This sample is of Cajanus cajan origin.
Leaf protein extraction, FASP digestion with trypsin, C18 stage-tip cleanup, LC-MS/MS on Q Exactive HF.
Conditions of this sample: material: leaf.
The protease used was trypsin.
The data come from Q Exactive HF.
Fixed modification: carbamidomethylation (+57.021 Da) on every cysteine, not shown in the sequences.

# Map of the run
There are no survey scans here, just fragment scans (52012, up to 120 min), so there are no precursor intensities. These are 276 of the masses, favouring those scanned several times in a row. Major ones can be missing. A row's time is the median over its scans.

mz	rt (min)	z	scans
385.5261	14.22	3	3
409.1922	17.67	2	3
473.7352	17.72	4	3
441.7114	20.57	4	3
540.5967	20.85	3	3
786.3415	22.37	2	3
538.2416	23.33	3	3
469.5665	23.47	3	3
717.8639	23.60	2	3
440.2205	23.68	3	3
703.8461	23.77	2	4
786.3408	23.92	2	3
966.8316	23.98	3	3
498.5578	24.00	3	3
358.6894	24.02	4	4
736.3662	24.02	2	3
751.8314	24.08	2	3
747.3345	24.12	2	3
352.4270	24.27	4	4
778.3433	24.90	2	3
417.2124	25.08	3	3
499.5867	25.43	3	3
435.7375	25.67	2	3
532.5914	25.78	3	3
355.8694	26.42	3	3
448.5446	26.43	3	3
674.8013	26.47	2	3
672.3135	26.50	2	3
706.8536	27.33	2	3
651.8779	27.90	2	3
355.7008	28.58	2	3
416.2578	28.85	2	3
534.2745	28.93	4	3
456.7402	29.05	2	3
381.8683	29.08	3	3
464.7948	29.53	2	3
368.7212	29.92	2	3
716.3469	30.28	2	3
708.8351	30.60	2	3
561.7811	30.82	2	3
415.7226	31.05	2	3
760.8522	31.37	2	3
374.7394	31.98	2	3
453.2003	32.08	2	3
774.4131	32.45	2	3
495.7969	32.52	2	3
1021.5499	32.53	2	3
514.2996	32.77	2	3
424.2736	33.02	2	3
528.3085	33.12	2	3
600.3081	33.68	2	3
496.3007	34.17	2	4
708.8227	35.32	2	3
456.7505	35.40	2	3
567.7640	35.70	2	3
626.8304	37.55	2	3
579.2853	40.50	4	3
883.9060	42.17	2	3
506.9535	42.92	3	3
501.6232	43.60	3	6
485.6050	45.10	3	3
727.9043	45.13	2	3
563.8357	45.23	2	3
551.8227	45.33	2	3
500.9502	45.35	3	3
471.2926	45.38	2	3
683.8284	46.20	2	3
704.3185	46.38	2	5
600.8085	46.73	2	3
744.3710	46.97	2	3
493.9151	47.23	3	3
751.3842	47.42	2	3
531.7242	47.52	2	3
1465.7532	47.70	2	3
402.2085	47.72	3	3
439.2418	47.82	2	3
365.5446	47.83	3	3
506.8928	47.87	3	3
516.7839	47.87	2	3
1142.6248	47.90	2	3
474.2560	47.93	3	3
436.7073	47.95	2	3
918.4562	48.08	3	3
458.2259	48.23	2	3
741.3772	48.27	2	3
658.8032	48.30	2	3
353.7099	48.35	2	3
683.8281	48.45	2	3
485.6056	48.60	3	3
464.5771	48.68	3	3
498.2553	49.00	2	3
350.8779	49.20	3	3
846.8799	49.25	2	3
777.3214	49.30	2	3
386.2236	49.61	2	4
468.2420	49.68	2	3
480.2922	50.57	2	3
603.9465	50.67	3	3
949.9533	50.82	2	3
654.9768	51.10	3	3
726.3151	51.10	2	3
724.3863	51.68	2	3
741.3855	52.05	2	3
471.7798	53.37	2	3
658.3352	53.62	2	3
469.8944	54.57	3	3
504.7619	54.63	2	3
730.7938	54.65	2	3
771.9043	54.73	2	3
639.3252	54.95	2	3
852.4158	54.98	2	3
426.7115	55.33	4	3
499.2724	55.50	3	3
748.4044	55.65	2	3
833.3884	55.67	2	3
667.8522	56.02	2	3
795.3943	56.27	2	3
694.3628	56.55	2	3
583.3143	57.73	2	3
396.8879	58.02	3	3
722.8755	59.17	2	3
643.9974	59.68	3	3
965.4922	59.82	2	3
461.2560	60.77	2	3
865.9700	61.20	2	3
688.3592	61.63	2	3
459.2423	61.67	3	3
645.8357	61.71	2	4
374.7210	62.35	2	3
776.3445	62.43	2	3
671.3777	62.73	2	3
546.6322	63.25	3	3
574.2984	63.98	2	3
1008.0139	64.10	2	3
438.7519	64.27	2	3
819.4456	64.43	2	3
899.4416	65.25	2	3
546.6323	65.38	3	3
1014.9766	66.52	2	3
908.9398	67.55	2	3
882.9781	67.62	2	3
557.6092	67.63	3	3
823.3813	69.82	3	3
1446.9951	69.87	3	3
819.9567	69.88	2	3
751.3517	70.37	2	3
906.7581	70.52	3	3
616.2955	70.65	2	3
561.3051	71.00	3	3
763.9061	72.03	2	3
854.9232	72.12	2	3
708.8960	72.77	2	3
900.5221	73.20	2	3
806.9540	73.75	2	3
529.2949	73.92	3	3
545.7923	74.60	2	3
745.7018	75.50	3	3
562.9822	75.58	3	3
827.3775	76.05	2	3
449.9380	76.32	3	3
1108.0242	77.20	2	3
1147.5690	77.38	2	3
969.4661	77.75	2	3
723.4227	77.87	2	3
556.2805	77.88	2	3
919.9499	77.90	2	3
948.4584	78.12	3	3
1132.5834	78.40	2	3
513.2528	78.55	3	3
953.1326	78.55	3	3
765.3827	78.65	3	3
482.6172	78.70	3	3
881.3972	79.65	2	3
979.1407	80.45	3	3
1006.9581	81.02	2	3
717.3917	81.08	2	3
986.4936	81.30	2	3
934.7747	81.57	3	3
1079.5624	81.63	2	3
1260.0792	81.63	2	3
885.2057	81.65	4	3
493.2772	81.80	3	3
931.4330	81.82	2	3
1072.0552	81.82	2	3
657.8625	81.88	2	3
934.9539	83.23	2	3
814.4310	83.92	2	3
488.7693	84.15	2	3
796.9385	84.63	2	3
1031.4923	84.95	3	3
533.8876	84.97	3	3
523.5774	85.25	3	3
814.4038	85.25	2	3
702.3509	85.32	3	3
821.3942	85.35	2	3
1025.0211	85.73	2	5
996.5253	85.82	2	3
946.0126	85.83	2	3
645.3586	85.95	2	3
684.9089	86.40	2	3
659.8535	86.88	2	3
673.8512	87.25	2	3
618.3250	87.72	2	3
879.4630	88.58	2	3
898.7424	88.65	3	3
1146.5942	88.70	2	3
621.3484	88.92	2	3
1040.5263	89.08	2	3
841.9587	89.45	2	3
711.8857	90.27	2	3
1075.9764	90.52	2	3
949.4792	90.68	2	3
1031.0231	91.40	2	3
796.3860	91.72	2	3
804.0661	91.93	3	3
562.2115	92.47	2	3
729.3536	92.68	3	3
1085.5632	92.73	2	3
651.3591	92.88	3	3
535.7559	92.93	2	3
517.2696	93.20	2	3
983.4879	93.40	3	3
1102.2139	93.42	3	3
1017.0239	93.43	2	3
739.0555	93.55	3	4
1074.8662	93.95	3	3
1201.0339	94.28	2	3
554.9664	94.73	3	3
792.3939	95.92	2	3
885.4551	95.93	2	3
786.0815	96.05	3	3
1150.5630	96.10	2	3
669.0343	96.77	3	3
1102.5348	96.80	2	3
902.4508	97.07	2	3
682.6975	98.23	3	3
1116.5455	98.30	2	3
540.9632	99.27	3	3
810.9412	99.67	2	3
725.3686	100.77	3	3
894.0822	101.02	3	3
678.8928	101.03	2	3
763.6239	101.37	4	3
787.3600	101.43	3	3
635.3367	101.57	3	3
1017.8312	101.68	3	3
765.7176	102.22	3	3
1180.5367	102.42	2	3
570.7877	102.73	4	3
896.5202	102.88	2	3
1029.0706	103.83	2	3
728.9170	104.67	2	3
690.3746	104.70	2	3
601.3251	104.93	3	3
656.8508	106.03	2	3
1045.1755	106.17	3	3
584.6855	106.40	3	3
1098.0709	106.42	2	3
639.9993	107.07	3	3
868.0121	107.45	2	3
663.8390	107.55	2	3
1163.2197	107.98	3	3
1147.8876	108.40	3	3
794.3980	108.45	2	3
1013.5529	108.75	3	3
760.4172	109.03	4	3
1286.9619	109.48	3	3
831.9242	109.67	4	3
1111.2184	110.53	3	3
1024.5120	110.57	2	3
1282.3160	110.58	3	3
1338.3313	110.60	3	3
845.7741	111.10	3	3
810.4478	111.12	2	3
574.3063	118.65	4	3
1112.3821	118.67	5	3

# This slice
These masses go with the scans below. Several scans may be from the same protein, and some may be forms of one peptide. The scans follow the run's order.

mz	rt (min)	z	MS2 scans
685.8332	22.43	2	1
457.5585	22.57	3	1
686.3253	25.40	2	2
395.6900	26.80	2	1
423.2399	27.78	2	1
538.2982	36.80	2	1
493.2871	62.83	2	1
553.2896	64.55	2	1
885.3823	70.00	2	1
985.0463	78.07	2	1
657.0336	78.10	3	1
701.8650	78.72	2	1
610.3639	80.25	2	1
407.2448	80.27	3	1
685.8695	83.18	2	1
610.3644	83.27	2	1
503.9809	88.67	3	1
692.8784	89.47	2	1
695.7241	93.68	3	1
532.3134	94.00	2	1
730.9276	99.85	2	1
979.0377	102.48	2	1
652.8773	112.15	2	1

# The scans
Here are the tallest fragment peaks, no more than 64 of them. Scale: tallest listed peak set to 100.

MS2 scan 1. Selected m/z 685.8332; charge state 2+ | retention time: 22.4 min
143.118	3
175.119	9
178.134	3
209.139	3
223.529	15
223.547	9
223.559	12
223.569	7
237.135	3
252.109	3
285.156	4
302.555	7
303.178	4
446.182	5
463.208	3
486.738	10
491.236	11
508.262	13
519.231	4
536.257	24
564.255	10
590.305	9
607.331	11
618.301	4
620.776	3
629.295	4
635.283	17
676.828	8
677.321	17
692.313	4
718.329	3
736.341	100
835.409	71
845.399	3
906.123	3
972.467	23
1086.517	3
Peptide: LGNNHVTATCGAR (confidence 99%)
From: Enoyl reductase (ER) domain-containing protein (KK1_022433, A0A151TP14)
Assigned peaks:
y(7)	736.341
y(8)	835.409
b(5)	536.257
y(9)	972.467
parent-17^2	677.321
a(5)	508.262
y(5)	564.255
y(9)^2	486.738
y(1)	175.119
parent-18^2	676.828
y(4)-17	446.182
b(6)-17	618.301
y(12)^2	629.295
b(5)-17	519.231
b(3)	285.156
y(3)	303.178
y(12)-17^2	620.776
y(4)	463.208
int(HV)	237.135
y(10)	1086.517
int(NH)	252.109
a(2)	143.118
int(HV-28)	209.139
y(7)-18	718.329

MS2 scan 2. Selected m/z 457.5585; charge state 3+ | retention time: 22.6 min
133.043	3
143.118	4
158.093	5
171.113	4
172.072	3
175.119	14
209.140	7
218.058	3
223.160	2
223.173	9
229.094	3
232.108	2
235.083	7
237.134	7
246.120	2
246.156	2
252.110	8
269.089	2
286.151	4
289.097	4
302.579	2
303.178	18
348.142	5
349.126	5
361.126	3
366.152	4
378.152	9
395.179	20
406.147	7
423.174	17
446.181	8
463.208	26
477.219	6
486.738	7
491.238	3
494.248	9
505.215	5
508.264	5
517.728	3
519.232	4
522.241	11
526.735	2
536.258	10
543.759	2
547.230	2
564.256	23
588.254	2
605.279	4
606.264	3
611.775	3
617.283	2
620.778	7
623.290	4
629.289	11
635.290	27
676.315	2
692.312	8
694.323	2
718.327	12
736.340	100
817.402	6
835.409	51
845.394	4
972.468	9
Same neutral mass as scan 1, at another charge and at about the same time. Shared peaks include scan 1's y(3), y(4), y(5), y(7), y(8), y(9), y(9)^2 and y(12)^2.
Peptide: LGNNHVTATCGAR (confidence 99%)
From: Enoyl reductase (ER) domain-containing protein (KK1_022433, A0A151TP14)
Assigned peaks:
y(7)	736.340
y(8)	835.409
y(6)	635.290
y(4)	463.208
y(5)	564.256
y(3)	303.178
int(GNNH)	423.174
y(1)	175.119
y(7)-18	718.327
y(12)^2	629.289
b(5)	536.258
y(9)	972.468
int(NH)	252.110
y(4)-17	446.181
int(HV)	237.134
int(HV-28)	209.140
y(12)-17^2	620.778
y(9)^2	486.738
y(8)-18	817.402
y(1)-17	158.093
a(5)	508.264
y(3)-17	286.151
int(NNH)	366.152
b(5)-17	519.232
a(2)	143.118
b(2)	171.113
int(CGA)	289.097
immonium C(cam)	133.043
int(GN)	172.072
int(CG)	218.058
int(NN)	229.094
y(6)-18	617.283
y(5)-17	547.230
y(10)^2	543.759
y(2)	246.156
y(4)^2	232.108

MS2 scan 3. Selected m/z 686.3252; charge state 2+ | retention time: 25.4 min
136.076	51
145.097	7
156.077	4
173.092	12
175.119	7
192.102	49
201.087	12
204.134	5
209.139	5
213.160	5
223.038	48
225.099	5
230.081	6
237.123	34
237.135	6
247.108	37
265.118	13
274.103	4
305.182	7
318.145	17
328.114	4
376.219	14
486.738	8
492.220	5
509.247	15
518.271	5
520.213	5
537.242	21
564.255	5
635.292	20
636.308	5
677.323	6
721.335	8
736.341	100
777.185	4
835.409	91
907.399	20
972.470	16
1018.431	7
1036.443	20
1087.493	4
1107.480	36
Compared with scan 2, this peptide measures about 0.98 Da heavier. The peaks in common include scan 2's y(1), y(5), y(6), y(7), y(8), y(9) and y(9)^2. Moved by the same mass: that scan's b(5) to 537.242.
Peptide: LGNN[Deamidated]HVTATCGAR (confidence 85%); else LGN[Deamidated]NHVTATCGAR (confidence 15%)
Same sequence; the site is what is uncertain.
From: Enoyl reductase (ER) domain-containing protein (KK1_022433, A0A151TP14)
Assigned peaks, assuming the first:
y(7)	736.341
y(8)	835.409
b(5)	537.242
y(6)	635.292
y(9)	972.470
a(5)	509.247
int(TA)	173.092
y(9)^2	486.738
int(TA-28)	145.097
y(1)	175.119
parent-18^2	677.323
int(HV)	237.135
b(6)	636.308
b(5)-17	520.213
int(HV-28)	209.139
y(5)	564.255
y(10)	1087.493

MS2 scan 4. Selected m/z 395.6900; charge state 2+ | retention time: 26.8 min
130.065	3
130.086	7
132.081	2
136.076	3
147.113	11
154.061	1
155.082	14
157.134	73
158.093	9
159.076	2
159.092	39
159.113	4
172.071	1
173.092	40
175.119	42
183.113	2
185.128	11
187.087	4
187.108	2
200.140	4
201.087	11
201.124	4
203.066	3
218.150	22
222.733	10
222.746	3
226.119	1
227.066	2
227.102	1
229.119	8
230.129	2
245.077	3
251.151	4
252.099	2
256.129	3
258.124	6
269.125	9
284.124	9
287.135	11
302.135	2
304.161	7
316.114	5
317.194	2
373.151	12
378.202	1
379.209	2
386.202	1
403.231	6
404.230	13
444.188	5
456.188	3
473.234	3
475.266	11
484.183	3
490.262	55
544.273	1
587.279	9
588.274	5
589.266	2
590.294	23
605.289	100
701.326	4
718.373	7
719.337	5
Peptide: AEDAWAK (confidence 99%)
From: Enoyl reductase (ER) domain-containing protein (KK1_022433, A0A151TP14)
Assigned peaks:
a(2)	173.092
immonium W	159.092
y(5)	590.294
y(2)	218.150
y(3)	404.230
int(DAW)	373.151
y(4)	475.266
y(1)	147.113
b(2)	201.087
y(5)-17^2	287.135
y(1)-17	130.086
b(3)	316.114
y(6)	719.337
int(DAWA)	444.188
y(6)-18	701.326
y(2)-17	201.124
y(2)-18	200.140
Likely interfering peptide: ALDSVER/2 at m/z 395.21, with y(1) 175.119, b(2) 185.128, y(2) 304.161, y(3) 403.231, y(4) 490.262, y(5) 605.289, y(6) 718.373

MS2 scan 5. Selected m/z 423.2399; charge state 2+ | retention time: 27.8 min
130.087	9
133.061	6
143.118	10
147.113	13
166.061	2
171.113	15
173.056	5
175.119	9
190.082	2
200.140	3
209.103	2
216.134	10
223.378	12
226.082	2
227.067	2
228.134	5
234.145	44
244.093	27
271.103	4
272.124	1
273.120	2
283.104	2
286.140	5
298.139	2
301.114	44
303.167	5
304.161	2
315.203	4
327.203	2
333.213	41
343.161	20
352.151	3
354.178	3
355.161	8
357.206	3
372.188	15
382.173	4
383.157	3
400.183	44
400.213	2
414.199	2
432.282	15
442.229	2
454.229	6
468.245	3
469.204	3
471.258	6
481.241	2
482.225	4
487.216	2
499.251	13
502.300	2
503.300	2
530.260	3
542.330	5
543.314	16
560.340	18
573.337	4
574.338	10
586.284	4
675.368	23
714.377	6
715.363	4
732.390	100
Peptide: LGDQVVSK (confidence 99%)
From: Enoyl reductase (ER) domain-containing protein (KK1_022433, A0A151TP14)
Assigned peaks:
y(7)	732.390
int(GDQV)	400.183
int(GDQ)	301.114
y(2)	234.145
y(3)	333.213
int(DQ)	244.093
y(6)	675.368
int(DQV)	343.161
y(5)	560.340
y(5)-17	543.314
b(2)	171.113
y(4)	432.282
y(1)	147.113
a(2)	143.118
y(2)-18	216.134
y(1)-17	130.087
y(7)-18	714.377
int(QV)	228.134
int(GD)	173.056
b(3)	286.140
y(5)-18	542.330
y(7)-17	715.363
y(3)-18	315.203
int(QV-28)	200.140
b(4)	414.199
int(DQVV)	442.229
int(QVV)	327.203

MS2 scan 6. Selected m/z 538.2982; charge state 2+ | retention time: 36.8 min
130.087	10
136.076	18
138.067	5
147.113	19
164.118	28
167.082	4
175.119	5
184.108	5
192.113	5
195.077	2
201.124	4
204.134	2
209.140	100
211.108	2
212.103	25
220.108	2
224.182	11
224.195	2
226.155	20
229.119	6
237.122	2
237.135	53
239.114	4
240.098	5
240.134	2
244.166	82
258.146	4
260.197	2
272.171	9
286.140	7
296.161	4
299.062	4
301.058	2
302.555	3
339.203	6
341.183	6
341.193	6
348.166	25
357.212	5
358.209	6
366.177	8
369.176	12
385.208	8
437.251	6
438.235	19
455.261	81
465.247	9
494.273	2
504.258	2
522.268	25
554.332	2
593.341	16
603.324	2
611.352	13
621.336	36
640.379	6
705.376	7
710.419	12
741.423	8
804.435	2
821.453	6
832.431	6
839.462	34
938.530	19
Peptide: HVEVGVPNPK (confidence 99%)
From: Enoyl reductase (ER) domain-containing protein (KK1_022433, A0A151TP14)
Assigned peaks:
a(2)	209.140
y(2)	244.166
y(4)	455.261
b(2)	237.135
b(6)	621.336
y(8)	839.462
b(3)-18	348.166
int(PN)	212.103
b(5)	522.268
y(2)-18	226.155
y(1)	147.113
y(9)	938.530
y(4)-17	438.235
a(6)	593.341
y(6)	611.352
y(7)	710.419
y(1)-17	130.087
b(4)	465.247
b(3)	366.177
int(VEVG)	385.208
int(EVG)	286.140
b(8)	832.431
y(3)	358.209
y(3)-17	341.183
y(8)-18	821.453
int(VE)	229.119
y(4)-18	437.251
int(PN-28)	184.108
int(VE-28)	201.124
int(VE-18)	211.108
y(5)	554.332
a(8)	804.435
b(5)-18	504.258
b(6)-18	603.324
a(5)	494.273

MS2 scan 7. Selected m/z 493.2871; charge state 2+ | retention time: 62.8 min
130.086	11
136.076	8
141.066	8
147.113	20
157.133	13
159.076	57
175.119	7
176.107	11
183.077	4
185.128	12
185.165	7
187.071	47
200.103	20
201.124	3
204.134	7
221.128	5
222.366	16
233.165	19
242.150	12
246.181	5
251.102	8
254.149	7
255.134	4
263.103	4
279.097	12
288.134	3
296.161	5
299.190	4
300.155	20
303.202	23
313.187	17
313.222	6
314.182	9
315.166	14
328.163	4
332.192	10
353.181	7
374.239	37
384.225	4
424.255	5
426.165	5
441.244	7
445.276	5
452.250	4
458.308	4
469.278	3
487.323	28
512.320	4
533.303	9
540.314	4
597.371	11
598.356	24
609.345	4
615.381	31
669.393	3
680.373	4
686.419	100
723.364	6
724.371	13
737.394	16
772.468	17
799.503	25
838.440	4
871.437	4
Peptide: DALAQIAGVK (confidence 99%)
From: Enoyl reductase (ER) domain-containing protein (KK1_022433, A0A151TP14)
Assigned peaks:
y(7)	686.419
a(2)	159.076
b(2)	187.071
y(4)	374.239
y(6)	615.381
y(5)	487.323
y(8)	799.503
y(6)-17	598.356
y(3)	303.202
b(3)	300.155
int(AQ)	200.103
y(1)	147.113
int(LAQ)	313.187
int(AL-28)	157.133
int(QI)	242.150
int(AL)	185.128
y(1)-17	130.086
b(4)-18	353.181
b(8)-17	723.364
y(2)	246.181
int(ALAQ)	384.225
y(7)-17	669.393

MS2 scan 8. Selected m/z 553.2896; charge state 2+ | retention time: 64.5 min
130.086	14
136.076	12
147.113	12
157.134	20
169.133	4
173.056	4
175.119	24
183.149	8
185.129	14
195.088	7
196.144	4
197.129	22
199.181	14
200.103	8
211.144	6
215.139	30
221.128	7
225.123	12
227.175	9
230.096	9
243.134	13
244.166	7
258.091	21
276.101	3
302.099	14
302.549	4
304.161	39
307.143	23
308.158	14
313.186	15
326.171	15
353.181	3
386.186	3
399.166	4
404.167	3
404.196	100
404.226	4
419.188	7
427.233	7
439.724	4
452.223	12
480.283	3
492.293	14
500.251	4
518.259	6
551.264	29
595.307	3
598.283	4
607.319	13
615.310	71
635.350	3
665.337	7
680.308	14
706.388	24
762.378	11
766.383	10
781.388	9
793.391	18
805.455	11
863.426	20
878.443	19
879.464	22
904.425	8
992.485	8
Peptide: LAQLEFPCK (confidence 99%)
From: Cytokinin-O-glucosyltransferase 3 (KK1_010237, A0A151TVH1)
Assigned peaks:
y(3)	404.196
y(4)	551.264
y(2)	307.143
a(2)	157.134
y(6)	793.391
b(3)	313.186
y(5)	680.308
b(2)	185.129
y(1)-17	130.086
y(7)-18^2	452.223
y(1)	147.113
y(8)	992.485
y(7)-17	904.425
int(QLEF)	518.259
y(3)-18	386.186

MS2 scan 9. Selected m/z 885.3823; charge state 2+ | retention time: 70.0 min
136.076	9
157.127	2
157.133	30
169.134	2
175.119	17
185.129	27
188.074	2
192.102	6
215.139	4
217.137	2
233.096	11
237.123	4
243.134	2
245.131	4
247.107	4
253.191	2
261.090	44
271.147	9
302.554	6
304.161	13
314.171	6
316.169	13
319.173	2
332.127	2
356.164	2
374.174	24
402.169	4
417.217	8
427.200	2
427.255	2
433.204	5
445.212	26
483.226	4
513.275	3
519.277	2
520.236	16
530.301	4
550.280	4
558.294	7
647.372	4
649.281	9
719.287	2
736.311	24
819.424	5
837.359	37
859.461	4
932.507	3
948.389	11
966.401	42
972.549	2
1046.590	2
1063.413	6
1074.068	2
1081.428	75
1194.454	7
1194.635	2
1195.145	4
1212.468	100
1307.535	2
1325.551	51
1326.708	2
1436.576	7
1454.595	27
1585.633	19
Peptide: AIMELMDETSESEER (confidence 99%)
From: Cytokinin-O-glucosyltransferase 3 (KK1_010237, A0A151TVH1)
Assigned peaks:
y(10)	1212.468
y(9)	1081.428
y(11)	1325.551
int(ME)	261.090
y(8)	966.401
y(7)	837.359
a(2)	157.133
y(12)	1454.595
b(2)	185.129
b(4)	445.212
y(6)	736.311
int(IME)	374.174
y(13)	1585.633
y(1)	175.119
y(4)	520.236
b(3)	316.169
y(2)	304.161
y(8)-18	948.389
int(ME-28)	233.096
y(5)	649.281
a(4)	417.217
y(12)-18	1436.576
y(10)-18	1194.454
b(5)	558.294
y(9)-18	1063.413
y(3)	433.204
a(5)	530.301
int(IM)	245.131
int(EL-28)	215.139
int(IME-18)	356.164
int(IM-28)	217.137
y(11)-18	1307.535
int(EL)	243.134
b(4)-18	427.200
y(6)-17	719.287

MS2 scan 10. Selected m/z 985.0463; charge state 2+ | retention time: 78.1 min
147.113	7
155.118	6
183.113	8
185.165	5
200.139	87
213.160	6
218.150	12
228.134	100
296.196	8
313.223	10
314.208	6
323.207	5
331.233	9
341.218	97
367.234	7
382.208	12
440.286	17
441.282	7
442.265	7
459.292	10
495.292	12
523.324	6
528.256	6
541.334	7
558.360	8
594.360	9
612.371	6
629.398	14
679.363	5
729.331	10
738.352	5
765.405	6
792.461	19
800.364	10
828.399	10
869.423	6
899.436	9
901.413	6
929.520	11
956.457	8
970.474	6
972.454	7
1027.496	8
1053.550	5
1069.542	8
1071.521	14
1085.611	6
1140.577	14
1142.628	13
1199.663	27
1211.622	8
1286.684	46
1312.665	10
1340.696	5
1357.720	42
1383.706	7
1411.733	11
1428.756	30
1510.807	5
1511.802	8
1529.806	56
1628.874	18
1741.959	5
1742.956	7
Peptide: NILVTAASGGVGHYAVQLAK (confidence 99%)
From: Enoyl reductase (ER) domain-containing protein (KK1_022433, A0A151TP14)
Assigned peaks:
b(2)	228.134
b(3)	341.218
a(2)	200.139
y(16)	1529.806
y(13)	1286.684
y(14)	1357.720
y(15)	1428.756
y(12)	1199.663
y(7)	792.461
y(17)	1628.874
b(4)	440.286
y(6)	629.398
y(11)	1142.628
y(2)	218.150
b(15)	1411.733
y(8)	929.520
a(3)	313.223
y(4)	459.292
b(6)-18	594.360
y(3)	331.233
y(16)-18	1511.802
y(5)	558.360
y(4)-18	441.282
y(1)	147.113
b(5)	541.334
y(4)-17	442.265
y(18)+i	1742.956
b(5)-18	523.324
y(3)-17	314.208
y(10)	1085.611
int(LV)	213.160
y(16)^2	765.405
b(6)	612.371
b(3)-18	323.207
y(18)	1741.959
b(14)	1340.696
int(LV-28)	185.165
y(14)^2	679.363
b(16)	1510.807

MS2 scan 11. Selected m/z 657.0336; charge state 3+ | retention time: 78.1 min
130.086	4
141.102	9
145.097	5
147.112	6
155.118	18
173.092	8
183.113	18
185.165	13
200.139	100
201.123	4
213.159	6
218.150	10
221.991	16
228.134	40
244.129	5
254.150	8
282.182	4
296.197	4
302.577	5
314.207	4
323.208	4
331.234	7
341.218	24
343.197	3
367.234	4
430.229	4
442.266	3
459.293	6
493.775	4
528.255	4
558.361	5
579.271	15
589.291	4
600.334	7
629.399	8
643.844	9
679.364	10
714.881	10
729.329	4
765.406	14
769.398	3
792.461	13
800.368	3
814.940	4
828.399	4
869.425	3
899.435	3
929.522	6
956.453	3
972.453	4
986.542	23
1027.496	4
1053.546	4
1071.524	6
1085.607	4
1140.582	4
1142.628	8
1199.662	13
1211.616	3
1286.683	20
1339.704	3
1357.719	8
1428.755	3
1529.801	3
Same neutral mass as scan 10, at another charge and at about the same time. Recurring here: scan 10's y(11), y(12), y(13), y(14), y(14)^2, y(15), y(16) and y(16)^2.
Peptide: NILVTAASGGVGHYAVQLAK (confidence 99%)
From: Enoyl reductase (ER) domain-containing protein (KK1_022433, A0A151TP14)
Assigned peaks:
a(2)	200.139
b(2)	228.134
b(3)	341.218
y(9)	986.542
y(13)	1286.683
y(16)^2	765.406
y(12)	1199.662
y(7)	792.461
int(LV-28)	185.165
y(15)^2	714.881
y(14)^2	679.364
y(2)	218.150
y(13)^2	643.844
int(TA)	173.092
y(6)	629.399
y(14)	1357.719
y(11)	1142.628
y(3)	331.234
y(12)^2	600.334
y(4)	459.293
int(LV)	213.159
y(1)	147.112
y(8)	929.522
y(5)	558.361
int(TAA)	244.129
int(TA-28)	145.097
y(17)^2	814.940
y(3)-17	314.207
y(1)-17	130.086
y(2)-17	201.123
y(9)^2	493.775
b(3)-18	323.208
y(10)	1085.607
y(16)	1529.801
y(4)-17	442.266
y(15)	1428.755
y(14)-18	1339.704
int(VTAA)	343.197

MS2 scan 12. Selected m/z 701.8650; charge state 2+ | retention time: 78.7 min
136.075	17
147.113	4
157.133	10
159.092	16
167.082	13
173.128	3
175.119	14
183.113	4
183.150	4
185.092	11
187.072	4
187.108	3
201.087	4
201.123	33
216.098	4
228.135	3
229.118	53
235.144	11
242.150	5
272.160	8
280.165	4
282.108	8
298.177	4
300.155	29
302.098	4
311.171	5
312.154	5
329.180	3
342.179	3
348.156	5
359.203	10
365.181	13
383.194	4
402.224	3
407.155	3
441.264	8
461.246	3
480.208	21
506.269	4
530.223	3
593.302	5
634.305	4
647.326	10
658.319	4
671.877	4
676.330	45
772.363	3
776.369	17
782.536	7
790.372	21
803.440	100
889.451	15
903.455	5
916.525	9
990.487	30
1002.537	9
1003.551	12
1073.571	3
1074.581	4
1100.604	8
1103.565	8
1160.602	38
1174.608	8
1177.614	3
Peptide: VEAISINPVDW[Dioxidation]K (confidence 90%)
From: Enoyl reductase (ER) domain-containing protein (KK1_022433, A0A151TP14)
Assigned peaks:
b(2)	229.118
y(5)	676.330
a(2)	201.123
y(8)	990.487
b(3)	300.155
y(3)	480.208
y(6)	790.372
immonium W	159.092
y(2)	365.181
a(3)	272.160
y(9)	1103.565
y(10)	1174.608
y(2)-17	348.156
y(7)	903.455
int(PVD)	312.154
int(NPV)	311.171
int(EA)	201.087
y(1)	147.113
y(5)-18	658.319
int(PVDW[Dioxidation])	530.223
y(6)-18	772.363
int(IN)	228.135

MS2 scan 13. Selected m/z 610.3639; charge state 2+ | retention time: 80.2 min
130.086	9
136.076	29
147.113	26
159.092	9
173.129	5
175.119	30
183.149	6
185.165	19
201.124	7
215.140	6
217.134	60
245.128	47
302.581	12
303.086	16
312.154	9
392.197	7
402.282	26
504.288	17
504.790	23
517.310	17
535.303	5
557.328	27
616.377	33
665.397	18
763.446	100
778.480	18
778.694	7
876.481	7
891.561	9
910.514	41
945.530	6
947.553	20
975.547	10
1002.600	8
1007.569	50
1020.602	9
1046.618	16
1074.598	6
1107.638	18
Peptide: LVPFFVDVKR (confidence 99%)
From: Enoyl reductase (ER) domain-containing protein (KK1_022433, A0A151TP14)
Assigned peaks:
y(6)	763.446
int(PF-28)	217.134
y(8)	1007.569
int(PF)	245.128
y(7)	910.514
y(5)	616.377
y(1)	175.119
y(3)	402.282
a(2)	185.165
y(8)^2	504.288
y(4)	517.310
int(PFF)	392.197

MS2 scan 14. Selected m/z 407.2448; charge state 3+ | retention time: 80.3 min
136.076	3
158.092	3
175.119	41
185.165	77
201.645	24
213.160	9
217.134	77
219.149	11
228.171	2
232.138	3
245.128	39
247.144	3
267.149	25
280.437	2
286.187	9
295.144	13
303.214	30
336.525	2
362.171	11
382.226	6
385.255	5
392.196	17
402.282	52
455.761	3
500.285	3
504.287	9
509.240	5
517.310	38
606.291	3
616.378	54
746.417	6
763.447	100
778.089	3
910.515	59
Same neutral mass as scan 13, at another charge and at about the same time. Recurring here: that scan's y(1), y(3), y(4), y(5), y(6), y(7) and y(8)^2.
Peptide: LVPFFVDVKR (confidence 99%)
From: Enoyl reductase (ER) domain-containing protein (KK1_022433, A0A151TP14)
Assigned peaks:
y(6)	763.447
a(2)	185.165
int(PF-28)	217.134
y(7)	910.515
y(5)	616.378
y(3)	402.282
y(1)	175.119
int(PF)	245.128
y(4)	517.310
y(2)	303.214
int(FF-28)	267.149
y(3)^2	201.645
int(PFF)	392.196
int(FF)	295.144
int(FVD)	362.171
int(FV-28)	219.149
b(2)	213.160
y(2)-17	286.187
y(8)^2	504.287
y(6)-17	746.417
y(6)^2	382.226
y(3)-17	385.255
int(FFVD)	509.240
y(1)-17	158.092
y(7)^2	455.761
y(4)-17	500.285
int(PFFVD)	606.291
int(FV)	247.144
y(8)^3	336.525
int(VK)	228.171

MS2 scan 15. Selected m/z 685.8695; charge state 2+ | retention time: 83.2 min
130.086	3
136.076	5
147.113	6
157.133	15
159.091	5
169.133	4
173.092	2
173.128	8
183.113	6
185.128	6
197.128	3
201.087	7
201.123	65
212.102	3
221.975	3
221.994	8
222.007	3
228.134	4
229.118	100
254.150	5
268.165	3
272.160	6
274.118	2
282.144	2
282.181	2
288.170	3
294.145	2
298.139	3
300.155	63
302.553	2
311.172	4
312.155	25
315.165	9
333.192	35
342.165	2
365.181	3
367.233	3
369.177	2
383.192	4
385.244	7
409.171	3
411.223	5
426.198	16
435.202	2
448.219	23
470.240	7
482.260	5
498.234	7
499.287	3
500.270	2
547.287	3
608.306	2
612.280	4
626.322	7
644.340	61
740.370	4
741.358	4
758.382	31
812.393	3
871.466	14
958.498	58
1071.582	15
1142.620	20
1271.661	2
Relative to scan 12, the neutral mass is about 31.99 Da lighter. Shared peaks include scan 12's b(2), b(3) and y(1). Moved by the same mass: that scan's y(2) to 333.192, y(3) to 448.219, y(5) to 644.340, y(6) to 758.382, y(7) to 871.466.
Peptide: VEAISINPVDWK (confidence 99%)
From: Enoyl reductase (ER) domain-containing protein (KK1_022433, A0A151TP14)
Assigned peaks:
b(2)	229.118
a(2)	201.123
b(3)	300.155
y(5)	644.340
y(8)	958.498
y(2)	333.192
y(6)	758.382
int(PVD)	312.155
y(3)	448.219
y(10)	1142.620
int(NPVD)	426.198
int(AI-28)	157.133
y(9)	1071.582
y(7)	871.466
int(SIN)	315.165
int(PVDW)	498.234
int(AISI)	385.244
int(EA)	201.087
int(AI)	185.128
y(1)	147.113
a(3)	272.160
immonium W	159.091
b(5)-18	482.260
y(6)-17	741.358
int(NPV)	311.172
y(6)-18	740.370
int(PV-28)	169.133
int(IN)	228.134
y(1)-17	130.086
int(NP)	212.102
int(PV)	197.128
y(4)	547.287
int(EA-28)	173.092
b(3)-18	282.144
y(11)	1271.661
b(5)	500.270

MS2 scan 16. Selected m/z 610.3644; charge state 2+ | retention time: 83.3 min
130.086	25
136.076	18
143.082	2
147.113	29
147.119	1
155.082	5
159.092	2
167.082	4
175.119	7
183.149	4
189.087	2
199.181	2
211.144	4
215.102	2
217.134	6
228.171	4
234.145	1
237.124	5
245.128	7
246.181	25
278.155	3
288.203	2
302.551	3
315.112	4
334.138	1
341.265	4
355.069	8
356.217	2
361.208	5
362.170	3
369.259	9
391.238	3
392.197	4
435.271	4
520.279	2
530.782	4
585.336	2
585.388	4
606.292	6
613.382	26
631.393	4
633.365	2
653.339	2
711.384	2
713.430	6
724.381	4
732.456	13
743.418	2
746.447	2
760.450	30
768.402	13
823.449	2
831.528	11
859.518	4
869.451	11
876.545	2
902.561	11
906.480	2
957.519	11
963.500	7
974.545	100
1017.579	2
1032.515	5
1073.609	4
Peptide: RLVPFFVDVK (confidence 99%)
From: Enoyl reductase (ER) domain-containing protein (KK1_022433, A0A151TP14)
Assigned peaks:
b(8)	974.545
b(6)	760.450
y(1)	147.113
b(5)	613.382
y(1)-17	130.086
y(2)	246.181
a(6)	732.456
b(8)-17	957.519
a(7)	831.528
b(3)	369.259
int(PF)	245.128
int(PFFVD)	606.292
int(PF-28)	217.134
y(3)	361.208
b(7)	859.518
int(PFF)	392.197
b(9)	1073.609
a(3)	341.265
a(5)	585.388
y(2)-18	228.171
int(FVD)	362.170
int(VD)	215.102
b(6)-17	743.418
Likely interfering peptide: TGPGCLIELMK/2 at m/z 609.81, with y(2) 278.155, y(3) 391.238, y(4) 520.279, y(5) 633.365, y(6) 746.447, y(7) 906.480, y(8) 963.500

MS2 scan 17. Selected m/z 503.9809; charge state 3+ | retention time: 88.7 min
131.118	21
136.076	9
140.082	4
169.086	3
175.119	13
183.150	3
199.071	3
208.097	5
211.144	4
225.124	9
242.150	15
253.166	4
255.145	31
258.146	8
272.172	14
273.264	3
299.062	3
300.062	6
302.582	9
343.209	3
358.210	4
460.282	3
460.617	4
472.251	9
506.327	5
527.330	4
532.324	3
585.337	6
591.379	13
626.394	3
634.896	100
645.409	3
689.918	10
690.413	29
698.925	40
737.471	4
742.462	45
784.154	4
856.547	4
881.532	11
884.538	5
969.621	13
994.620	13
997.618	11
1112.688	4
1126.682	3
Peptide: no peptide assigned

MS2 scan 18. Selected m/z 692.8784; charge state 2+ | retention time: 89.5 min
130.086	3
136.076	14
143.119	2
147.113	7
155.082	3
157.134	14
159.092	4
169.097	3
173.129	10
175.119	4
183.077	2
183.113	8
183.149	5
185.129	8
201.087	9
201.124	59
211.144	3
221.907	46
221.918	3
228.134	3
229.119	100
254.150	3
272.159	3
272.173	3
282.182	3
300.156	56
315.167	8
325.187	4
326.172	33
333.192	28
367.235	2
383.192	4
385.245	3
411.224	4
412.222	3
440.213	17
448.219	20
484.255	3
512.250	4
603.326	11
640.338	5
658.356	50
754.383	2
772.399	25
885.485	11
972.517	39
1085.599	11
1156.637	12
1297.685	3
Peptide: VEAISINPIDWK (confidence 99%)
From: a variant or close relative of Enoyl reductase (ER) domain-containing protein (KK1_022433, A0A151TP14)
Assigned peaks:
b(2)	229.119
a(2)	201.124
b(3)	300.156
y(5)	658.356
y(8)	972.517
int(PID)	326.172
y(2)	333.192
y(6)	772.399
y(3)	448.219
int(NPID)	440.213
int(AI-28)	157.134
y(10)	1156.637
y(7)	885.485
y(9)	1085.599
int(EA)	201.087
int(AI)	185.129
int(SIN)	315.167
y(1)	147.113
int(PI-28)	183.149
immonium W	159.092
int(INP)	325.187
int(PIDW)	512.250
int(IN)	228.134
a(3)	272.159
int(AISI)	385.245
y(1)-17	130.086
int(PI)	211.144
int(SINP)	412.222
y(6)-18	754.383
int(EA-18)	183.077

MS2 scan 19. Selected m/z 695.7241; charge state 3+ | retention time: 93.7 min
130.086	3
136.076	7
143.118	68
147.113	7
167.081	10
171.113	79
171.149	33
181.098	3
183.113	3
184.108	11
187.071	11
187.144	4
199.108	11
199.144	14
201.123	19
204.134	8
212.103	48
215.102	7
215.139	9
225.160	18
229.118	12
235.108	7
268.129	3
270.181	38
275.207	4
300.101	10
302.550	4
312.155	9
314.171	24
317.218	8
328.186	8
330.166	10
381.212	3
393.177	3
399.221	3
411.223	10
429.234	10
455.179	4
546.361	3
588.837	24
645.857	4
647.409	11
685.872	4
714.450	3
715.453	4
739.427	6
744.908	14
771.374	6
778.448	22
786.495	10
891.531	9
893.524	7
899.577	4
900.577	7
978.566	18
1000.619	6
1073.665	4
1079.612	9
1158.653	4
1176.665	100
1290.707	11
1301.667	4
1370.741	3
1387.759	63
Peptide: AVVVDLTPNPTSLMTSALKK (confidence 99%)
From: Enoyl reductase (ER) domain-containing protein (KK1_022433, A0A151TP14)
Assigned peaks:
y(11)	1176.665
b(2)	171.113
a(2)	143.118
y(13)	1387.759
int(PN)	212.103
b(3)	270.181
int(VV-28)	171.149
y(11)^2	588.837
int(VVD)	314.171
y(7)	778.448
int(SL)	201.123
y(9)	978.566
y(14)^2	744.908
int(VV)	199.144
int(DL)	229.118
y(6)	647.409
y(12)	1290.707
int(TP)	199.108
int(PN-28)	184.108
int(DLT)	330.166
int(VDLT)	429.234
y(8)	891.531
y(10)	1079.612
int(DLT-18)	312.155
int(LT)	215.139
int(VDL)	328.186
int(VD)	215.102
y(1)	147.113
y(12)^2	645.857
y(2)	275.207
y(13)-17^2	685.872
y(11)-18	1158.653
int(LT-28)	187.144
y(13)-17	1370.741
int(PTSL)	399.221
y(7)-17^2	381.212
y(1)-17	130.086
int(TP-18)	181.098
int(SL-18)	183.113
y(5)	546.361

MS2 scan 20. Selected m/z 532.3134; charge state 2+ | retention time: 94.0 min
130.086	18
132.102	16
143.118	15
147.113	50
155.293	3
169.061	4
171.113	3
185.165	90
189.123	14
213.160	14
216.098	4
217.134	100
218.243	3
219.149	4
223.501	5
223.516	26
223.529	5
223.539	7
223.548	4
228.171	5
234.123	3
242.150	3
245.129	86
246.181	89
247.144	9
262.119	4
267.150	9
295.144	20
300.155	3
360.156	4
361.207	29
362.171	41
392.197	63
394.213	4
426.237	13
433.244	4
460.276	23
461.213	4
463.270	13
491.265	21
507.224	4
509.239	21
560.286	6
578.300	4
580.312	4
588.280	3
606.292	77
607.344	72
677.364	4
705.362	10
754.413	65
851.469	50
Against scan 14, the neutral mass is about 156.10 Da lighter. Shared peaks include scan 14's b(2). Moved by the same mass: that scan's y(2) to 147.113 (y(1) here), y(3) to 246.181 (y(2) here), y(4) to 361.207 (y(3) here), y(5) to 460.276 (y(4) here), y(6) to 607.344 (y(5) here).
Peptide: LVPFFVDVK (confidence 99%)
From: Enoyl reductase (ER) domain-containing protein (KK1_022433, A0A151TP14)
Assigned peaks:
int(PF-28)	217.134
a(2)	185.165
y(2)	246.181
int(PF)	245.129
int(PFFVD)	606.292
y(5)	607.344
y(6)	754.413
int(PFF)	392.197
y(7)	851.469
y(1)	147.113
int(FVD)	362.171
y(3)	361.207
y(4)	460.276
int(FFVD)	509.239
int(VPFF)	491.265
int(FF)	295.144
y(1)-17	130.086
b(2)	213.160
y(7)^2	426.237
int(PFFVDV)	705.362
int(FF-28)	267.150
int(FV)	247.144
y(2)-18	228.171
int(FV-28)	219.149
int(FFV)	394.213

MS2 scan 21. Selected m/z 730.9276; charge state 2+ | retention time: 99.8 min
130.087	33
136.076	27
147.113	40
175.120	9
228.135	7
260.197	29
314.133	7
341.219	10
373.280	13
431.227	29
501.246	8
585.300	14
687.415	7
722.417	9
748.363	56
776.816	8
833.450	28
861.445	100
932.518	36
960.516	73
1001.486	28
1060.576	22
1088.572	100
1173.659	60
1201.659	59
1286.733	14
Peptide: REGLEYLVQLLK (confidence 99%)
From: Enoyl reductase (ER) domain-containing protein (KK1_022433, A0A151TP14)
Assigned peaks:
b(7)	861.445
b(9)	1088.572
b(8)	960.516
a(10)	1173.659
b(10)	1201.659
b(6)	748.363
y(1)	147.113
a(8)	932.518
y(1)-17	130.087
b(7)^2	431.227
y(2)	260.197
a(7)	833.450
immonium Y	136.076
a(9)	1060.576
b(5)	585.300
y(11)-18	1286.733
y(3)	373.280
int(LVQ)	341.219
parent-17^2	722.417
int(VQ)	228.135

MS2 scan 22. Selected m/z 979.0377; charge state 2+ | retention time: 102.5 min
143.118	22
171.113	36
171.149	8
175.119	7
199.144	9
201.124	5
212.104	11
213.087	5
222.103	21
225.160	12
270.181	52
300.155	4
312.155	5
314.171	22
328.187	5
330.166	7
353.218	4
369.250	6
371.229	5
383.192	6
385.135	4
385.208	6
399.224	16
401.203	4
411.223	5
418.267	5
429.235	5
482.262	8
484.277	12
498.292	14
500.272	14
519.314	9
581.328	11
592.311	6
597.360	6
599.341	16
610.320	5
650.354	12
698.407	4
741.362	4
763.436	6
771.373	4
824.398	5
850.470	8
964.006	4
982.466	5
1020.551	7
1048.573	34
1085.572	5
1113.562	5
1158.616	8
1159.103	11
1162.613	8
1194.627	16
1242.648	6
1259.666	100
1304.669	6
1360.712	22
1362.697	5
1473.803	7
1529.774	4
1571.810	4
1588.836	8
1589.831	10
Compared with scan 19, this peptide measures about 128.09 Da lighter. Shared peaks include that scan's b(2) and b(3). Shifted by that mass: that scan's y(5) to 418.267 (y(4) here), y(6) to 519.314 (y(5) here), y(7) to 650.354 (y(6) here), y(8) to 763.436 (y(7) here), y(9) to 850.470 (y(8) here).
Peptide: AVVVDLTPNPTSLMTSALK (confidence 99%)
From: Enoyl reductase (ER) domain-containing protein (KK1_022433, A0A151TP14)
Assigned peaks:
y(12)	1259.666
b(3)	270.181
b(2)	171.113
y(10)	1048.573
y(13)	1360.712
int(VVD)	314.171
a(2)	143.118
b(12)	1194.627
int(PTSL)	399.224
b(5)	484.277
y(6)	650.354
int(PN)	212.104
y(15)+i	1589.831
y(5)	519.314
int(VV)	199.144
int(VV-28)	171.149
y(15)	1588.836
y(11)	1162.613
y(8)	850.470
y(14)	1473.803
int(DLT)	330.166
b(6)	597.360
b(4)	369.250
y(7)	763.436
y(12)-17	1242.648
int(VDLT)	429.235
int(VDL)	328.187
y(4)	418.267
int(PNPTSL)	610.320
int(DLT-18)	312.155
int(SL)	201.124
b(7)	698.407
y(15)-17	1571.810

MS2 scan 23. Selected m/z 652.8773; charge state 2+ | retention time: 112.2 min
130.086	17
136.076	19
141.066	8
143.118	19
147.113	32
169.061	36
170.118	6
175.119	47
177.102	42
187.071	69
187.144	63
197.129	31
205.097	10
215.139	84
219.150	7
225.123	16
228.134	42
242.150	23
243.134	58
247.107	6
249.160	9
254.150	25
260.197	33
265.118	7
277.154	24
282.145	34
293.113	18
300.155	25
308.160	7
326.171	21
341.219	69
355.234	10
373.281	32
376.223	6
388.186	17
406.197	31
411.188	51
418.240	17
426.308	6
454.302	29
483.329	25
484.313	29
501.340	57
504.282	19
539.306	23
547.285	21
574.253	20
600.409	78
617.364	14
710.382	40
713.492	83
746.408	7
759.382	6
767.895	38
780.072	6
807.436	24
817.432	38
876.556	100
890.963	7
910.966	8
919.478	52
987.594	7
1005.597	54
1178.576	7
Against scan 21, this peptide measures about 156.10 Da lighter. Recurring here: scan 21's y(1), y(2) and y(3).
Peptide: EGLEYLVQLLK (confidence 99%)
From: Enoyl reductase (ER) domain-containing protein (KK1_022433, A0A151TP14)
Assigned peaks:
y(7)	876.556
int(LE-28)	215.139
y(6)	713.492
y(5)	600.409
b(2)	187.071
int(LVQ)	341.219
int(LE)	243.134
y(4)	501.340
y(8)	1005.597
b(4)-18	411.188
int(VQ)	228.134
b(2)-18	169.061
b(3)-18	282.145
y(2)	260.197
y(3)	373.281
y(1)	147.113
int(LEY)	406.197
int(LVQL)	454.302
y(4)-17	484.313
y(4)-18	483.329
b(3)	300.155
int(YL)	277.154
int(QL)	242.150
b(5)-18	574.253
int(YLVQ)	504.282
immonium Y	136.076
int(EY)	293.113
int(LEY-18)	388.186
y(1)-17	130.086
int(LE-18)	225.123
int(QLL)	355.234
int(YL-28)	249.160
y(8)-18	987.594
int(EY-28)	265.118
int(YLV)	376.223

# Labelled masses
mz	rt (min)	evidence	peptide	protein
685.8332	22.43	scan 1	LGNNHVTATCGAR	Enoyl reductase (ER) domain-containing protein (A0A151TP14)
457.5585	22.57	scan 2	LGNNHVTATCGAR	Enoyl reductase (ER) domain-containing protein (A0A151TP14)
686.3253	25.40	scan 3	LGNN[Deamidated]HVTATCGAR (site uncertain)	Enoyl reductase (ER) domain-containing protein (A0A151TP14)
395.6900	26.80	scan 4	AEDAWAK	Enoyl reductase (ER) domain-containing protein (A0A151TP14)
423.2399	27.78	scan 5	LGDQVVSK	Enoyl reductase (ER) domain-containing protein (A0A151TP14)
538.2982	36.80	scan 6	HVEVGVPNPK	Enoyl reductase (ER) domain-containing protein (A0A151TP14)
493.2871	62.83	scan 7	DALAQIAGVK	Enoyl reductase (ER) domain-containing protein (A0A151TP14)
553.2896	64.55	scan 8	LAQLEFPCK	Cytokinin-O-glucosyltransferase 3 (A0A151TVH1)
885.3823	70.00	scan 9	AIMELMDETSESEER	Cytokinin-O-glucosyltransferase 3 (A0A151TVH1)
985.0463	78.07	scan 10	NILVTAASGGVGHYAVQLAK	Enoyl reductase (ER) domain-containing protein (A0A151TP14)
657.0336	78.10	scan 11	NILVTAASGGVGHYAVQLAK	Enoyl reductase (ER) domain-containing protein (A0A151TP14)
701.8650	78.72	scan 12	VEAISINPVDW[Dioxidation]K	Enoyl reductase (ER) domain-containing protein (A0A151TP14)
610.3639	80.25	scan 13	LVPFFVDVKR	Enoyl reductase (ER) domain-containing protein (A0A151TP14)
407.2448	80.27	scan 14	LVPFFVDVKR	Enoyl reductase (ER) domain-containing protein (A0A151TP14)
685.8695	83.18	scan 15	VEAISINPVDWK	Enoyl reductase (ER) domain-containing protein (A0A151TP14)
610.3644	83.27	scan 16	RLVPFFVDVK	Enoyl reductase (ER) domain-containing protein (A0A151TP14)
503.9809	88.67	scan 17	not assigned	-
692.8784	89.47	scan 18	VEAISINPIDWK	a variant or close relative of Enoyl reductase (ER) domain-containing protein (A0A151TP14)
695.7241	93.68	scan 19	AVVVDLTPNPTSLMTSALKK	Enoyl reductase (ER) domain-containing protein (A0A151TP14)
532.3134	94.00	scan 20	LVPFFVDVK	Enoyl reductase (ER) domain-containing protein (A0A151TP14)
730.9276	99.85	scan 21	REGLEYLVQLLK	Enoyl reductase (ER) domain-containing protein (A0A151TP14)
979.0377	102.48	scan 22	AVVVDLTPNPTSLMTSALK	Enoyl reductase (ER) domain-containing protein (A0A151TP14)
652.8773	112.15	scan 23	EGLEYLVQLLK	Enoyl reductase (ER) domain-containing protein (A0A151TP14)

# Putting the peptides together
- Scans 1, 2, 3, 4, 5, 6, 7, 10, 11, 12, 13, 14, 15, 16, 18, 19, 20, 21, 22 and 23: 15 peptides of Enoyl reductase (ER) domain-containing protein (KK1_022433, A0A151TP14) or of its close relatives.
- Scans 8 and 9: 2 peptides of Cytokinin-O-glucosyltransferase 3 (KK1_010237, A0A151TVH1). These scans cover residues 477-485 and 844-858 of its 896 residues.